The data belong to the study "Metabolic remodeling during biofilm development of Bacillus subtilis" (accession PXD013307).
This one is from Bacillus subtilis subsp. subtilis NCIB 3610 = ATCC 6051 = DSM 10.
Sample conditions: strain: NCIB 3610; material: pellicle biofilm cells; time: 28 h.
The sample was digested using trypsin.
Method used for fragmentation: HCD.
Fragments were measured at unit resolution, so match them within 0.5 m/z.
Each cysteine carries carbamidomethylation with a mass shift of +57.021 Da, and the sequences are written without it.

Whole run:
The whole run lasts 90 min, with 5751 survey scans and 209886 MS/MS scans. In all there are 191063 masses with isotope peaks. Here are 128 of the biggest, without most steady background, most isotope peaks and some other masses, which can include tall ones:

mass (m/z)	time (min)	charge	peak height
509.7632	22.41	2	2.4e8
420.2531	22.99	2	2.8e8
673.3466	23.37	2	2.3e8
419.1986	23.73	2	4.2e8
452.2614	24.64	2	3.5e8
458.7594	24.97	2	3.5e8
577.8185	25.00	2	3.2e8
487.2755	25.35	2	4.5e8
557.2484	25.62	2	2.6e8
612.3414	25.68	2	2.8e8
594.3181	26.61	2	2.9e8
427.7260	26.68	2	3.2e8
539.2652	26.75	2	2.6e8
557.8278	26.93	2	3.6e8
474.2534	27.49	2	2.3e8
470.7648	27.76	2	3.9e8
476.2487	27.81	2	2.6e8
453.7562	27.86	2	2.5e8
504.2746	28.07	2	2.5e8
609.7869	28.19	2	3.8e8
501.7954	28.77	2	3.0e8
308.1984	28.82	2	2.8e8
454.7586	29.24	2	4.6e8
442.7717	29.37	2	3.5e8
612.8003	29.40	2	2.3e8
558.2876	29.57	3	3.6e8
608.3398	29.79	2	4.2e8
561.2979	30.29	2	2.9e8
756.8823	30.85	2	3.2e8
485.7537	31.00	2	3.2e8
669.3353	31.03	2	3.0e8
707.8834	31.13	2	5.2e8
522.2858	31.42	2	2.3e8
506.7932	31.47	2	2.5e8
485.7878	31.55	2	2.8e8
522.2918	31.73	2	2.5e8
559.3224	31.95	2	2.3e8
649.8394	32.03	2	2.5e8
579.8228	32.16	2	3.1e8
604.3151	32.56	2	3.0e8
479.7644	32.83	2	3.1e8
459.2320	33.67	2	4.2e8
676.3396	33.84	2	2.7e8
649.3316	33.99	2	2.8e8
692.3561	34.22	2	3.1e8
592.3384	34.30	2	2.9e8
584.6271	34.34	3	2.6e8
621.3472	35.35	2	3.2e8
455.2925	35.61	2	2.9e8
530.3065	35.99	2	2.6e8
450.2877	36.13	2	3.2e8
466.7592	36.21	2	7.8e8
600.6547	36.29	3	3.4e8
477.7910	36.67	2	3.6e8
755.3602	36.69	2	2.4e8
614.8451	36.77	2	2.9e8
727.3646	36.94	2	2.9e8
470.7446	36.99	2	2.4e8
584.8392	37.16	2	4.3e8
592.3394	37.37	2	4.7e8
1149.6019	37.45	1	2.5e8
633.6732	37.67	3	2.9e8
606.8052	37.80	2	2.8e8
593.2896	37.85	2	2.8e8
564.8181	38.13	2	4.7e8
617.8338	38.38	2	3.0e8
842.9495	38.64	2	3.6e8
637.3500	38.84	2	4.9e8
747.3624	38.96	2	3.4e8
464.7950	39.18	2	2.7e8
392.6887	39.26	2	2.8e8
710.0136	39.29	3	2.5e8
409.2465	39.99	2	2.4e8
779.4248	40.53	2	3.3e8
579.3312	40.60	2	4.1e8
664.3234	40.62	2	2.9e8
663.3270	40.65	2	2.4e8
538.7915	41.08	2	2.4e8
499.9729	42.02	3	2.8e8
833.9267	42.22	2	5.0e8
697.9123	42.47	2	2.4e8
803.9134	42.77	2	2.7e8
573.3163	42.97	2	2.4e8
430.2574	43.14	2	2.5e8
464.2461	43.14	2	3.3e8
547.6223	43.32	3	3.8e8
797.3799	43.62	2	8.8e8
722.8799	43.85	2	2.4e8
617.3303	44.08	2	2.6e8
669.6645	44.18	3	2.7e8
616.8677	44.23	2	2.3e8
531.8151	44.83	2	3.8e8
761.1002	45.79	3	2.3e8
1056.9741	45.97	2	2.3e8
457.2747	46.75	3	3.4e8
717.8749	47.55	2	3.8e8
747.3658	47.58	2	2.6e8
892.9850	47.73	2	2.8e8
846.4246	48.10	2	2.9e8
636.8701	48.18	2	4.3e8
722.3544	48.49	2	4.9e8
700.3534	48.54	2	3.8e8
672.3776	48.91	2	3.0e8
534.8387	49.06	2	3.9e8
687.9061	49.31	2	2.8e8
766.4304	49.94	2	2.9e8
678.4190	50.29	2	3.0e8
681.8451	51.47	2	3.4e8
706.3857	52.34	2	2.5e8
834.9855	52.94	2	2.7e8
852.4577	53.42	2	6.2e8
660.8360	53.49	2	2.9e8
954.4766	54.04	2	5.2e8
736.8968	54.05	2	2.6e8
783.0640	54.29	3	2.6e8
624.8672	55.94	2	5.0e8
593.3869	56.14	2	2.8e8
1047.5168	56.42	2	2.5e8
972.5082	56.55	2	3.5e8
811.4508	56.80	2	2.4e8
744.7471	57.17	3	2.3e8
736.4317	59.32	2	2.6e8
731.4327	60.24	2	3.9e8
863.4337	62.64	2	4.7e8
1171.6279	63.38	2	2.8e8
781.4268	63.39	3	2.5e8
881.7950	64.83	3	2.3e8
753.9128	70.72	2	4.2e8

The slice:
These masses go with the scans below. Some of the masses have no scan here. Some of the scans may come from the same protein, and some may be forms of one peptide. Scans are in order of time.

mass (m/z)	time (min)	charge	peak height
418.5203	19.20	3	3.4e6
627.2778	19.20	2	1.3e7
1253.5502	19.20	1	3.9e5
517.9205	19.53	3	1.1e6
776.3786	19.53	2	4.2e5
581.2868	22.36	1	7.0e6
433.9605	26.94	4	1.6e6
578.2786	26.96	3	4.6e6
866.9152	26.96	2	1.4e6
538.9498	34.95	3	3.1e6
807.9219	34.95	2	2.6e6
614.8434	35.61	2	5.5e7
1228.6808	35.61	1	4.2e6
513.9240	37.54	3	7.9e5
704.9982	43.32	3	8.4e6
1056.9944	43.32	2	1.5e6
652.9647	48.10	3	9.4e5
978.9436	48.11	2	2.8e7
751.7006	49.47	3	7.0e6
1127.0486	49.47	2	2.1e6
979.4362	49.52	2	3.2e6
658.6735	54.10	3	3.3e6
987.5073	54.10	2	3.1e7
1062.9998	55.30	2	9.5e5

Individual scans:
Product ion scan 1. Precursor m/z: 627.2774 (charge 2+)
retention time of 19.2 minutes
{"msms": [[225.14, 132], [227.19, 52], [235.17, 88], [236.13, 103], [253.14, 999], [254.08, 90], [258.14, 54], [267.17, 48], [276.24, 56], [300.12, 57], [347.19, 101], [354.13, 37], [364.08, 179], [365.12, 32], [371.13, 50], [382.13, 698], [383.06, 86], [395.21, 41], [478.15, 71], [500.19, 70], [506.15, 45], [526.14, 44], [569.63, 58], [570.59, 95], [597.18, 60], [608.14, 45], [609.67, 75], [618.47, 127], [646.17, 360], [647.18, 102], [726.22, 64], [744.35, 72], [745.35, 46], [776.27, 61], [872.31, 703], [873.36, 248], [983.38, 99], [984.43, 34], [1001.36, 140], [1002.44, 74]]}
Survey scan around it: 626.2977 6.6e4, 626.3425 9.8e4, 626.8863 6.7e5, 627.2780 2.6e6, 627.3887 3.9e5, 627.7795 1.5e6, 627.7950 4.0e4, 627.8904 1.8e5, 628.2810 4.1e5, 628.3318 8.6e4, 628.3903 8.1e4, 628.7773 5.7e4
Possible sequences:
#1 DHEPEPAMAEK (0.99)
Protein: Dipeptide-binding protein DppE (dppE, P26906)
Fragment assignments:
276.24  y2
347.19  y3
478.15  y4
646.17  y6
872.31  y8
1001.36  y9
569.63  y10++
253.14  b2
382.13  b3
608.14  b5
776.27  b7
258.14  y2-H2O
983.38  y9-H2O
235.17  b2-H2O
364.08  b3-H2O
225.14  a2
354.13  a3
618.47  precursor-H2O++
365.12  b3-H2O iso1
383.06  b3 iso1
647.18  y6 iso1
873.36  y8 iso1
1002.44  y9 iso1

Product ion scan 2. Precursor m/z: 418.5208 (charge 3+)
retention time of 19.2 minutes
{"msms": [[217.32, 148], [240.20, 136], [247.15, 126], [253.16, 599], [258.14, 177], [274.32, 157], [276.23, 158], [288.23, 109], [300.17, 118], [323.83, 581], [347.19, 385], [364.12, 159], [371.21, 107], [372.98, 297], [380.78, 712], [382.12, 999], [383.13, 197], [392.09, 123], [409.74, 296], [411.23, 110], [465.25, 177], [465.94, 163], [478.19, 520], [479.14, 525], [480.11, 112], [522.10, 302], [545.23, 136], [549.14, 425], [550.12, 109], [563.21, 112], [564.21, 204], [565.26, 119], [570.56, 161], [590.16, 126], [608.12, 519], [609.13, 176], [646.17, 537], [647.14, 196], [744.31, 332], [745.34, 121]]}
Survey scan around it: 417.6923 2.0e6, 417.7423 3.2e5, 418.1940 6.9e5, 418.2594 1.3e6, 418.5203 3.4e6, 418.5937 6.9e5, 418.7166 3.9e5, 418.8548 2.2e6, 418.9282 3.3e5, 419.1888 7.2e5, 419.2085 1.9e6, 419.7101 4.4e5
The same neutral mass as scan 1, in a different charge state and at about the same time. The peaks in common include scan 1's b2, b3, b5, y2, y3, y4 and y6.
Possible sequences:
#1 DHEPEPAMAEK (0.99)
Protein: Dipeptide-binding protein DppE (dppE, P26906)
Fragment assignments:
276.23  y2
347.19  y3
478.19  y4
549.14  y5
646.17  y6
323.83  y6++
253.16  b2
382.12  b3
479.14  b4
608.12  b5
258.14  y2-H2O
364.12  b3-H2O
545.23  b10-H2O++
383.13  b3 iso1
480.11  b4 iso1
550.12  y5 iso1
609.13  b5 iso1
647.14  y6 iso1

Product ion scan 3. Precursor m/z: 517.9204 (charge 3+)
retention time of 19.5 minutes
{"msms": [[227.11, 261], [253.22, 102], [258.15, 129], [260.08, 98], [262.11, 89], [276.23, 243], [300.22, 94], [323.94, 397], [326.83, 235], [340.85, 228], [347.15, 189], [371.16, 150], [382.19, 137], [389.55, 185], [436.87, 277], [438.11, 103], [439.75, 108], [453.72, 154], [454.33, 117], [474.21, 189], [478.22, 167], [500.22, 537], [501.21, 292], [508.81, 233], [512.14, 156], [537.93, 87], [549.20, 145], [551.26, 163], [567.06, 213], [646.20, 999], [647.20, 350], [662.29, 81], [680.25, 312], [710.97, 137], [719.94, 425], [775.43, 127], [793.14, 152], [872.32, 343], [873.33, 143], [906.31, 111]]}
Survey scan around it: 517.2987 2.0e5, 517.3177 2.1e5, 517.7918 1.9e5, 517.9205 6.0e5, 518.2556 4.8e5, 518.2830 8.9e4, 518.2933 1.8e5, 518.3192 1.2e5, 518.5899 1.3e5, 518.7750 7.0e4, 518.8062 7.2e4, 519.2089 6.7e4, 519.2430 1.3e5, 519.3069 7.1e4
Relative to scan 2, the neutral mass is about 298.20 Da heavier. The peaks in common include scan 2's y3, y4, y5, y6 and y6++. Shifted by that mass: scan 2's b2 to 551.26 (b5 here), b3 to 680.25 (b6 here), b5 to 906.31 (b8 here).
Possible sequences:
#1 LGKDHEPEPAMAEK (0.99)
Protein: Dipeptide-binding protein DppE (dppE, P26906)
Fragment assignments:
347.15  y3
478.22  y4
549.20  y5
646.20  y6
323.94  y6++
775.43  y7
872.32  y8
436.87  y8++
719.94  y13++
551.26  b5
680.25  b6
340.85  b6++
260.08  b7+++
906.31  b8
453.72  b8++
537.93  b10++
710.97  y13-H2O++
662.29  b6-H2O
276.23  b5++ or y2
512.14  precursor-H2O+++
647.20  y6 iso1
873.33  y8 iso1

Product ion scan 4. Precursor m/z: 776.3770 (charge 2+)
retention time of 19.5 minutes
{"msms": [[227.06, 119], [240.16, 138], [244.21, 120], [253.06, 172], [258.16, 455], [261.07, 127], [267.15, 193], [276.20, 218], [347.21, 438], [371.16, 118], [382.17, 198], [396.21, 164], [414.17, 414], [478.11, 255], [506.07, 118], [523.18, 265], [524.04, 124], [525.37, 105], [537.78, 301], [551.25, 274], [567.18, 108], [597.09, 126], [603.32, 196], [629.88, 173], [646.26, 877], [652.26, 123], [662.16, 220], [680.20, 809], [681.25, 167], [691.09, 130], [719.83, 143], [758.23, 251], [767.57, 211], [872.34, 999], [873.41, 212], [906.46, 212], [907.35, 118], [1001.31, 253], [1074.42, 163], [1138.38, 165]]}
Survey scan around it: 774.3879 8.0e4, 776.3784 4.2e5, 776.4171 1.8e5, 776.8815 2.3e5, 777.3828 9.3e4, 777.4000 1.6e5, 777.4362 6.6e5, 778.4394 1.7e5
The same neutral mass as scan 3, in a different charge state and at about the same time. Shared peaks include that scan's b6, b8, b10++, y3, y4, y6, y8 and y13++.
Possible sequences:
#1 LGKDHEPEPAMAEK (0.99)
Protein: Dipeptide-binding protein DppE (dppE, P26906)
Fragment assignments:
276.20  y2
347.21  y3
478.11  y4
646.26  y6
872.34  y8
1001.31  y9
1138.38  y10
719.83  y13++
414.17  b4
551.25  b5
680.20  b6
906.46  b8
1074.42  b10
537.78  b10++
603.32  b11++
258.16  y2-H2O
758.23  y7-NH3
396.21  b4-H2O
662.16  b6-H2O
523.18  a5
652.26  a6
767.57  precursor-H2O++
681.25  b6 iso1
873.41  y8 iso1
907.35  b8 iso1

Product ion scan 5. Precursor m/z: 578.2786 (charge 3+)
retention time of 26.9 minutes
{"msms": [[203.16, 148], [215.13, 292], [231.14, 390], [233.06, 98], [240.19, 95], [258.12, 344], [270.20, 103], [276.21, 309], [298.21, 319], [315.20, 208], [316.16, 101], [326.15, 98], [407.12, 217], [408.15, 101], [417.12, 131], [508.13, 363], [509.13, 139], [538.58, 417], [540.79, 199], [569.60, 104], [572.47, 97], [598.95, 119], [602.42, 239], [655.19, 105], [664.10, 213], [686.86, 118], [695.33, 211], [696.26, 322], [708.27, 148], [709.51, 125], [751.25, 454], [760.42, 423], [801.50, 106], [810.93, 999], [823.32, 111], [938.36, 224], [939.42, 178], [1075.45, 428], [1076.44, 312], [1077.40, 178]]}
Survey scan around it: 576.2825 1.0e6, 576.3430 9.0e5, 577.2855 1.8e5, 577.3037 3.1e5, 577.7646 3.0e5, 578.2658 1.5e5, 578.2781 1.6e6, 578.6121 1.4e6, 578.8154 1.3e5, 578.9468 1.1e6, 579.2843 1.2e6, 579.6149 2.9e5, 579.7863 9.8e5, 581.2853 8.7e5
Possible sequences:
#1 LTEWKHDDSITMEK (0.99)
Protein: Dipeptide-binding protein DppE (dppE, P26906)
Fragment assignments:
276.21  y2
407.12  y3
508.13  y4
708.27  y6
823.32  y7
938.36  y8
1075.45  y9
538.58  y9++
602.42  y10++
695.33  y11++
540.79  y13+++
215.13  b2
664.10  b11++
258.12  y2-H2O
801.50  y13-H2O++
326.15  b3-H2O
572.47  precursor-H2O+++
509.13  y4 iso1
1076.44  y9 iso1

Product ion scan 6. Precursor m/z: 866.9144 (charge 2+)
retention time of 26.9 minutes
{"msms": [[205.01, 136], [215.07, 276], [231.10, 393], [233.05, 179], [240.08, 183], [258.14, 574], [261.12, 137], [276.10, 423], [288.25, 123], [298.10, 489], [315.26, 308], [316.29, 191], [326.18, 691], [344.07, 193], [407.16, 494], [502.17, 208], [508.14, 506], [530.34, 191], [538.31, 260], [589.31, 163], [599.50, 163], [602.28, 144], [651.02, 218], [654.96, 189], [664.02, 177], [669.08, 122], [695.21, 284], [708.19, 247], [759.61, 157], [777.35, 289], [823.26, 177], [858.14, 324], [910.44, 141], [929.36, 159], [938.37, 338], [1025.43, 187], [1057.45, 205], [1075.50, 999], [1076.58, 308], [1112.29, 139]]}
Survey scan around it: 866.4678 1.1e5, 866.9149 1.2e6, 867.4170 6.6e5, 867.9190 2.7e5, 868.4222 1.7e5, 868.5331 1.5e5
The same neutral mass as scan 5, at another charge and at about the same time. Recurring here: that scan's y4, y6, y7, y8, y9, y9++, y10++ and y11++.
Possible sequences:
#1 LTEWKHDDSITMEK (0.99)
Protein: Dipeptide-binding protein DppE (dppE, P26906)
Fragment assignments:
276.10  y2
407.16  y3
508.14  y4
708.19  y6
823.26  y7
938.37  y8
1075.50  y9
538.31  y9++
602.28  y10++
695.21  y11++
215.07  b2
344.07  b3
530.34  b4
910.44  b7
1025.43  b8
664.02  b11++
258.14  y2-H2O
1057.45  y9-H2O
326.18  b3-H2O
777.35  b6-H2O
502.17  a4
858.14  precursor-H2O++
1076.58  y9 iso1

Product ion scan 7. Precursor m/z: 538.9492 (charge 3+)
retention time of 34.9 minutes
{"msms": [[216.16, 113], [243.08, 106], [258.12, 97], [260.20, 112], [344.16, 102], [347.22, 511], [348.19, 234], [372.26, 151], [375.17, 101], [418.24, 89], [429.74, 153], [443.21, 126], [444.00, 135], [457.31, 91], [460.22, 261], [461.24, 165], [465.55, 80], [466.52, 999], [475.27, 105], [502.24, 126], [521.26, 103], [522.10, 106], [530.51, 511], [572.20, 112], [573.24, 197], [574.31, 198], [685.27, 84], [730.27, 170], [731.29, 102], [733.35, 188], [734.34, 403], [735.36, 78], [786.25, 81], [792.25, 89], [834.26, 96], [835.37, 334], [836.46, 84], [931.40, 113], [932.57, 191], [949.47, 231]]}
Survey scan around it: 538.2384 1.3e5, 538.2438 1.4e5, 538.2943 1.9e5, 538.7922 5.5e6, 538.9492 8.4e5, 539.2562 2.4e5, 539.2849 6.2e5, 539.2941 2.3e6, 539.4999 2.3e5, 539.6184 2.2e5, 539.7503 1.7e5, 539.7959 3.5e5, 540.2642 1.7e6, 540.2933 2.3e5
Possible sequences:
#1 DDRTLEVTLEAPQK (0.90)
Protein: Dipeptide-binding protein DppE (dppE, P26906)
Fragment assignments:
372.26  y3
443.21  y4
572.20  y5
685.27  y6
786.25  y7
730.27  b6
465.55  b8++
522.10  b9++
258.12  y2-NH3
573.24  a5
731.29  b6 iso1

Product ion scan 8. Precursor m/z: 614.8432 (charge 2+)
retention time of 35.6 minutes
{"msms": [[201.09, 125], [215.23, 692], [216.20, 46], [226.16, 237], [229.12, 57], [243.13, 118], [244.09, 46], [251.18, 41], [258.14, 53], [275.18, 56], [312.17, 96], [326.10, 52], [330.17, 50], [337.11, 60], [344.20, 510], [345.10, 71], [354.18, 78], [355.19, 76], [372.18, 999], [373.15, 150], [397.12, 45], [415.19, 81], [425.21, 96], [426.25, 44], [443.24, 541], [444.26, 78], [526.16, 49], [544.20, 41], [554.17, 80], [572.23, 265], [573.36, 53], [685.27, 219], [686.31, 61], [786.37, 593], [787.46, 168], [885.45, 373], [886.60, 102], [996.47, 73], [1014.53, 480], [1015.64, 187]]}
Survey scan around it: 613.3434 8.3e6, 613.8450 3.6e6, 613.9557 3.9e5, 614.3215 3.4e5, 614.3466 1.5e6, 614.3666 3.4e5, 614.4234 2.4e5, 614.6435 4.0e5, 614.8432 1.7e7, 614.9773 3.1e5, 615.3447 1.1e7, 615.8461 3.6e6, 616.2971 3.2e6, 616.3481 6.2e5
Against scan 7, the neutral mass is about 386.15 Da lighter. Recurring here: that scan's y3, y5, y6 and y7. Moved by the same mass: that scan's b6 to 344.20 (b3 here).
Possible sequences:
#1 TLEVTLEAPQK (0.99)
Protein: Dipeptide-binding protein DppE (dppE, P26906)
Fragment assignments:
275.18  y2
372.18  y3
572.23  y5
685.27  y6
786.37  y7
885.45  y8
1014.53  y9
215.23  b2
344.20  b3
544.20  b5
258.14  y2-NH3
354.18  y3-H2O
554.17  y5-H2O
996.47  y9-H2O
326.10  b3-H2O
526.16  b5-H2O
415.19  a4
425.21  b4-H2O or y4-H2O
443.24  y4 or b4
373.15  y3 iso1
573.36  y5 iso1
686.31  y6 iso1
787.46  y7 iso1
886.60  y8 iso1
1015.64  y9 iso1

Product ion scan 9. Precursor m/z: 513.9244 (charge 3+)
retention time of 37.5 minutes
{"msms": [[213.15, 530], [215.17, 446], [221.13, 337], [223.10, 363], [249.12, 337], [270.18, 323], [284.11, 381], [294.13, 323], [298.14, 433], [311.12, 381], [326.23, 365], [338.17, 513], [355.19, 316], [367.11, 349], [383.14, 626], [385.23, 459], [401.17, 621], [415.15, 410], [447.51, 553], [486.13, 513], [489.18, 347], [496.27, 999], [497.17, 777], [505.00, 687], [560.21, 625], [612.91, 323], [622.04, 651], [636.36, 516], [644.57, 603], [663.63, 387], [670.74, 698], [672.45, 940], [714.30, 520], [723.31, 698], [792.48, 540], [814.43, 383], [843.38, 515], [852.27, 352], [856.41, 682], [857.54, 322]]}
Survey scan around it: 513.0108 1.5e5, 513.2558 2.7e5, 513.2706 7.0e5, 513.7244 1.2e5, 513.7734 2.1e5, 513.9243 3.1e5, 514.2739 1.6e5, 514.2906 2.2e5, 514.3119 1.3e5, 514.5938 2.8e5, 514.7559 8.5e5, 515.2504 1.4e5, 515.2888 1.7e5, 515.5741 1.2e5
Possible sequences:
#1 PVTAGDFEYAWKR (0.99)
Protein: Dipeptide-binding protein DppE (dppE, P26906)
Fragment assignments:
489.18  y3
560.21  y4
723.31  y5
852.27  y6
622.04  y10++
672.45  y11++
298.14  b3
270.18  a3

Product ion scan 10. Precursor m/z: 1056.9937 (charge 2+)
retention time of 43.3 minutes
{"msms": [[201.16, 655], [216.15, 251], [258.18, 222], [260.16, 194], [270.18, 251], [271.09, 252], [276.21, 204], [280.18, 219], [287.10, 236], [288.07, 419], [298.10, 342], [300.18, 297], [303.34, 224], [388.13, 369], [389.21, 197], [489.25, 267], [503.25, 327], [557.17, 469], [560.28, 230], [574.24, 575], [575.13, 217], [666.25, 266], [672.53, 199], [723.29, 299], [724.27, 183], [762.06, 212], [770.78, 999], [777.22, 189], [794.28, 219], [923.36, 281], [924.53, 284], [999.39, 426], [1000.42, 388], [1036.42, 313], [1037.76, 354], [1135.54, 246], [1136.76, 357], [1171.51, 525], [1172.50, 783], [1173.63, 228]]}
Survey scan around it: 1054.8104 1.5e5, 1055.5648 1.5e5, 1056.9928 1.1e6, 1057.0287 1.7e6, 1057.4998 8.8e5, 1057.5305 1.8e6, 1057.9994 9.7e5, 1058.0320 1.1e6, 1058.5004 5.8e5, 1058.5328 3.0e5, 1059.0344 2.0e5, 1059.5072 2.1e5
Compared with scan 9, this peptide measures about 573.22 Da heavier. Recurring here: scan 9's y3, y4, y5 and y11++.
Possible sequences:
#1 WTNGDPVTAGDFEYAWKR (0.99)
Protein: Dipeptide-binding protein DppE (dppE, P26906)
Fragment assignments:
303.34  y2
489.25  y3
560.28  y4
723.29  y5
1171.51  y9
672.53  y11++
770.78  y13++
288.07  b2
574.24  b5
270.18  b2-H2O
271.09  b2-NH3
557.17  b5-NH3
260.16  a2
999.39  b10 or y7
575.13  b5 iso1
724.27  y5 iso1

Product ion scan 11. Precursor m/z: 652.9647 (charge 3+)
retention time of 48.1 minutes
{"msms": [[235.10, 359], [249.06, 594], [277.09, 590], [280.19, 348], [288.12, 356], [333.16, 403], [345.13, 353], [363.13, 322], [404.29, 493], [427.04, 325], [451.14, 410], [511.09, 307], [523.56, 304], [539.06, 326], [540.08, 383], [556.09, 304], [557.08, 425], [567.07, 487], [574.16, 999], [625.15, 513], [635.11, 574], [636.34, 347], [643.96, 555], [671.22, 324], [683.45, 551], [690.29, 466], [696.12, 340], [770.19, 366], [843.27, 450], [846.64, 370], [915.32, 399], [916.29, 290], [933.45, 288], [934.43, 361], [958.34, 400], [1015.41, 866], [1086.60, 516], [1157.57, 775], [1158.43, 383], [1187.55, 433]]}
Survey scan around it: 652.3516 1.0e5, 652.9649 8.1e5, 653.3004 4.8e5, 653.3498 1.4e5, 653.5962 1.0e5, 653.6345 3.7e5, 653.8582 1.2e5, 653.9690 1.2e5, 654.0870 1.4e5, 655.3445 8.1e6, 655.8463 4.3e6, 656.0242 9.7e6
Relative to scan 10, the neutral mass is about 156.10 Da lighter. Recurring here: that scan's b2 and b5. Moved by the same mass: scan 10's y3 to 333.16 (y2 here), y4 to 404.29 (y3 here), y5 to 567.07 (y4 here), y9 to 1015.41 (y8 here).
Possible sequences:
#1 WTNGDPVTAGDFEYAWK (0.99)
Protein: Dipeptide-binding protein DppE (dppE, P26906)
Fragment assignments:
333.16  y2
404.29  y3
567.07  y4
843.27  y6
958.34  y7
1015.41  y8
1086.60  y9
1187.55  y10
643.96  y11++
288.12  b2
574.16  b5
671.22  b6
770.19  b7
696.12  y5 or b13++

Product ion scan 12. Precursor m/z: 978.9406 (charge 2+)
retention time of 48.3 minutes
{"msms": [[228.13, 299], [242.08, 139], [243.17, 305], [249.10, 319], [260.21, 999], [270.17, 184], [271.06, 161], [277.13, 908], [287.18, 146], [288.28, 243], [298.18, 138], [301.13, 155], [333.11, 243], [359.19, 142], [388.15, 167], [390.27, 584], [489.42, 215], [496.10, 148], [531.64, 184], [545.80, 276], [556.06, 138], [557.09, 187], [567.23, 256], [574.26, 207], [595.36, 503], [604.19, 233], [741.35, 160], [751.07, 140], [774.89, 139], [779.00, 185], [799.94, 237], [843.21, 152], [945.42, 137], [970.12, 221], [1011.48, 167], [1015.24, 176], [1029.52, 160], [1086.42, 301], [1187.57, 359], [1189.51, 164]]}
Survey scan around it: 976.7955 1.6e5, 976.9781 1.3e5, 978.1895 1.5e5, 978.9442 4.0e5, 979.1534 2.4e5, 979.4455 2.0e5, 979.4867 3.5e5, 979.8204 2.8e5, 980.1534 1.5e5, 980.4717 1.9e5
Same neutral mass as scan 11, in a different charge state and at about the same time. Recurring here: scan 11's b2, b5, y2, y4, y6, y8, y9 and y10.
Possible sequences:
#1 WTNGDPVTAGDFEYAWK (0.99)
Protein: Dipeptide-binding protein DppE (dppE, P26906)
Fragment assignments:
333.11  y2
567.23  y4
843.21  y6
1015.24  y8
1086.42  y9
1187.57  y10
288.28  b2
574.26  b5
270.17  b2-H2O
556.06  b5-H2O
557.09  b5-NH3
260.21  a2
970.12  precursor-H2O++

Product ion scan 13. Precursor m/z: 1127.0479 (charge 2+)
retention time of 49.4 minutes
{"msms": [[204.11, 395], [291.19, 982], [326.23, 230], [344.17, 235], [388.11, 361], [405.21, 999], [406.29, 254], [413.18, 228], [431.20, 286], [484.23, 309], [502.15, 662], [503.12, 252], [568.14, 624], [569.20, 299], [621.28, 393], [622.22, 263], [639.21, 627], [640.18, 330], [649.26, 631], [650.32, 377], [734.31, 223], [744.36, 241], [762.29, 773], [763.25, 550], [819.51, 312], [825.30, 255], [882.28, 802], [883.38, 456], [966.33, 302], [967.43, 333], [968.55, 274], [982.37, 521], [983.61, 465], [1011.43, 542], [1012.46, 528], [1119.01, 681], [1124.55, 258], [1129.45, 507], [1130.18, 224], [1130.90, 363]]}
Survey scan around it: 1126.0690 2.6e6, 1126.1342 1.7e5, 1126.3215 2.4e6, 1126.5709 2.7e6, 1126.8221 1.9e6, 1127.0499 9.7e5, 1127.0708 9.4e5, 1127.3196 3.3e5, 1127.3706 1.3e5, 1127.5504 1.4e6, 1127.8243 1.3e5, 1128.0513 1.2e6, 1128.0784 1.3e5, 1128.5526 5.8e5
Possible sequences:
#1 KGASSAFLGYFIEGGEAYNSGK (0.99)
Protein: Dipeptide-binding protein DppE (dppE, P26906)
Fragment assignments:
204.11  y2
291.19  y3
405.21  y4
568.14  y5
639.21  y6
825.30  y8
882.28  y9
1011.43  y10
1124.55  y11
344.17  b4
431.20  b5
502.15  b6
649.26  b7
762.29  b8
982.37  b10
1129.45  b11
326.23  b4-H2O
413.18  b5-H2O
484.23  b6-H2O
744.36  b8-H2O
734.31  a8
406.29  y4 iso1
503.12  b6 iso1
569.20  y5 iso1
640.18  y6 iso1
883.38  y9 iso1

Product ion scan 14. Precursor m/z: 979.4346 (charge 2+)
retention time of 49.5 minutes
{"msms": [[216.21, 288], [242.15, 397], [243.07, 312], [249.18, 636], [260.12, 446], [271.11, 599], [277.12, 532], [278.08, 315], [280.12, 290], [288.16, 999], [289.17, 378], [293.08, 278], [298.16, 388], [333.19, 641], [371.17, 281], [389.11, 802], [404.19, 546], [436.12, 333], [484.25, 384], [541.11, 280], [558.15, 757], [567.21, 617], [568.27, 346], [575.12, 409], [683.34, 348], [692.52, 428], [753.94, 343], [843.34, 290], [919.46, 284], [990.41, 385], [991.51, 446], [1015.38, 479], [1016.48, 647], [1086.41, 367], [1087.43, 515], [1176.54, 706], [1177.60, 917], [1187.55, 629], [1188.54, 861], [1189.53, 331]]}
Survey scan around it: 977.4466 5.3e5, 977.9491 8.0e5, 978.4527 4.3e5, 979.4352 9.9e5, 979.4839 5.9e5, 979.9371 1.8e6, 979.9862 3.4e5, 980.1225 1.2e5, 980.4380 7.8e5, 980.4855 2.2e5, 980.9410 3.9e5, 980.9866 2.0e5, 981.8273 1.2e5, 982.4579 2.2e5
Against scan 11, the neutral mass is about 0.98 Da heavier. Shared peaks include scan 11's b2, y2, y3, y4, y6, y8, y9 and y10.
Possible sequences:
#1 WTN[Deamidated]GDPVTAGDFEYAWK (0.95)
Protein: Dipeptide-binding protein DppE (dppE, P26906)
Fragment assignments:
333.19  y2
404.19  y3
567.21  y4
843.34  y6
1015.38  y8
1086.41  y9
1187.55  y10
692.52  y12++
288.16  b2
575.12  b5
558.15  b5-NH3
260.12  a2

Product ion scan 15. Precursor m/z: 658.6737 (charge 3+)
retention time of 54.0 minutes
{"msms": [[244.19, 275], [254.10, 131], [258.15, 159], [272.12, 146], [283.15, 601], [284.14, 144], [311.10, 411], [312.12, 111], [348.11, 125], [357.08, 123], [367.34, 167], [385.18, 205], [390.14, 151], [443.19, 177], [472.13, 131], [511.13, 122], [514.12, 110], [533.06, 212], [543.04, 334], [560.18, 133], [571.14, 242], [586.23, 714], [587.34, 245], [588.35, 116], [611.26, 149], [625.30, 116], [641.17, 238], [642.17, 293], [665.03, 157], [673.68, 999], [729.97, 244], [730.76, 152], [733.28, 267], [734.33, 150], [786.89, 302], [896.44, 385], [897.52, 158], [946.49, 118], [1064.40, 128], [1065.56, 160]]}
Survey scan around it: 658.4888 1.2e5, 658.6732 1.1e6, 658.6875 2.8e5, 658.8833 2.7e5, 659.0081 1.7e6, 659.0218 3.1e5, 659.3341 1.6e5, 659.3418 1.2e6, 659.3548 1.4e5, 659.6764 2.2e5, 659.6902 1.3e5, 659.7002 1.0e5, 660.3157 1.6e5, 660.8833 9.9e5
Possible sequences:
#1 YFLSVVSNPAYFPVNEK (0.90)
Protein: Dipeptide-binding protein DppE (dppE, P26906)
Fragment assignments:
390.14  y3
586.23  y5
733.28  y6
367.34  y6++
896.44  y7
1064.40  y9
533.06  y9++
311.10  b2
511.13  b4
258.15  y2-H2O
283.15  a2
587.34  y5 iso1
734.33  y6 iso1
897.52  y7 iso1

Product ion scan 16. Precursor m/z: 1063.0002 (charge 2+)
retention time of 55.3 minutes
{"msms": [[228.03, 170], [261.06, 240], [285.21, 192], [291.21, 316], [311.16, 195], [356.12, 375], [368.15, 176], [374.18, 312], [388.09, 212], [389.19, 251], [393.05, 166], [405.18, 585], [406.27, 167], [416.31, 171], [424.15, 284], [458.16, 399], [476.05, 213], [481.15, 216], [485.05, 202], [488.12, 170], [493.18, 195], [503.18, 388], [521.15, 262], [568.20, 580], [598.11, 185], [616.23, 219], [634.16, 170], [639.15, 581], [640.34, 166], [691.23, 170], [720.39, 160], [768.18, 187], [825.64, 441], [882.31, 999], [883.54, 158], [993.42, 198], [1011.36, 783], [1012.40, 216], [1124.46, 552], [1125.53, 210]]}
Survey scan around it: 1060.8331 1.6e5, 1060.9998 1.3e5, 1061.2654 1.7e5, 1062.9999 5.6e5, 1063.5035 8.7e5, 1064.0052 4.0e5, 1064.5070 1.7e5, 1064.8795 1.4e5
Relative to scan 13, the neutral mass is about 128.10 Da lighter. Shared peaks include that scan's y3, y4, y5, y6, y9, y10 and y11. Moved by the same mass: that scan's b6 to 374.18 (b5 here), b7 to 521.15 (b6 here), b8 to 634.16 (b7 here).
Possible sequences:
#1 GASSAFLGYFIEGGEAYNSGK (0.99)
Protein: Dipeptide-binding protein DppE (dppE, P26906)
Fragment assignments:
291.21  y3
405.18  y4
568.20  y5
639.15  y6
768.18  y7
882.31  y9
1011.36  y10
1124.46  y11
374.18  b5
521.15  b6
634.16  b7
691.23  b8
388.09  y4-NH3
993.42  y10-H2O
356.12  b5-H2O
503.18  b6-H2O
616.23  b7-H2O
493.18  a6
406.27  y4 iso1
640.34  y6 iso1
1012.40  y10 iso1
1125.53  y11 iso1

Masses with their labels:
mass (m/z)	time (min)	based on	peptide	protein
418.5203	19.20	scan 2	DHEPEPAMAEK	dppE
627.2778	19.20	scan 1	DHEPEPAMAEK	dppE
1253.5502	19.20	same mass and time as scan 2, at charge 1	DHEPEPAMAEK	dppE
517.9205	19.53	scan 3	LGKDHEPEPAMAEK	dppE
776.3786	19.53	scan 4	LGKDHEPEPAMAEK	dppE
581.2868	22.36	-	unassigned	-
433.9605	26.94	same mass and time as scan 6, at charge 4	LTEWKHDDSITMEK	dppE
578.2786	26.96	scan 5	LTEWKHDDSITMEK	dppE
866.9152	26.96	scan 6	LTEWKHDDSITMEK	dppE
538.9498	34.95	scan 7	DDRTLEVTLEAPQK	dppE
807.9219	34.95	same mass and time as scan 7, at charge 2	DDRTLEVTLEAPQK	dppE
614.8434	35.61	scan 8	TLEVTLEAPQK	dppE
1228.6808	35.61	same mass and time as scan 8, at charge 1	TLEVTLEAPQK	dppE
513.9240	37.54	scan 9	PVTAGDFEYAWKR	dppE
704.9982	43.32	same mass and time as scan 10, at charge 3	WTNGDPVTAGDFEYAWKR	dppE
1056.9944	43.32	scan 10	WTNGDPVTAGDFEYAWKR	dppE
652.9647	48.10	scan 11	WTNGDPVTAGDFEYAWK	dppE
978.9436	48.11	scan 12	WTNGDPVTAGDFEYAWK	dppE
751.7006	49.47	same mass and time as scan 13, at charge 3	KGASSAFLGYFIEGGEAYNSGK	dppE
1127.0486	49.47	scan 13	KGASSAFLGYFIEGGEAYNSGK	dppE
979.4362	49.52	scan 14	WTN[Deamidated]GDPVTAGDFEYAWK	dppE
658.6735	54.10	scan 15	YFLSVVSNPAYFPVNEK	dppE
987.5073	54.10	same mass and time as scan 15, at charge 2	YFLSVVSNPAYFPVNEK	dppE
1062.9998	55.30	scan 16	GASSAFLGYFIEGGEAYNSGK	dppE

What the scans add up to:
- Scans 1, 2, 3, 4, 5, 6, 7, 8, 9, 10, 11, 12, 13, 14, 15 and 16: 11 peptides of Dipeptide-binding protein DppE (dppE, P26906). These scans cover residues 81-94, 114-131, 137-158, 170-200 and 223-236 of its 543 residues.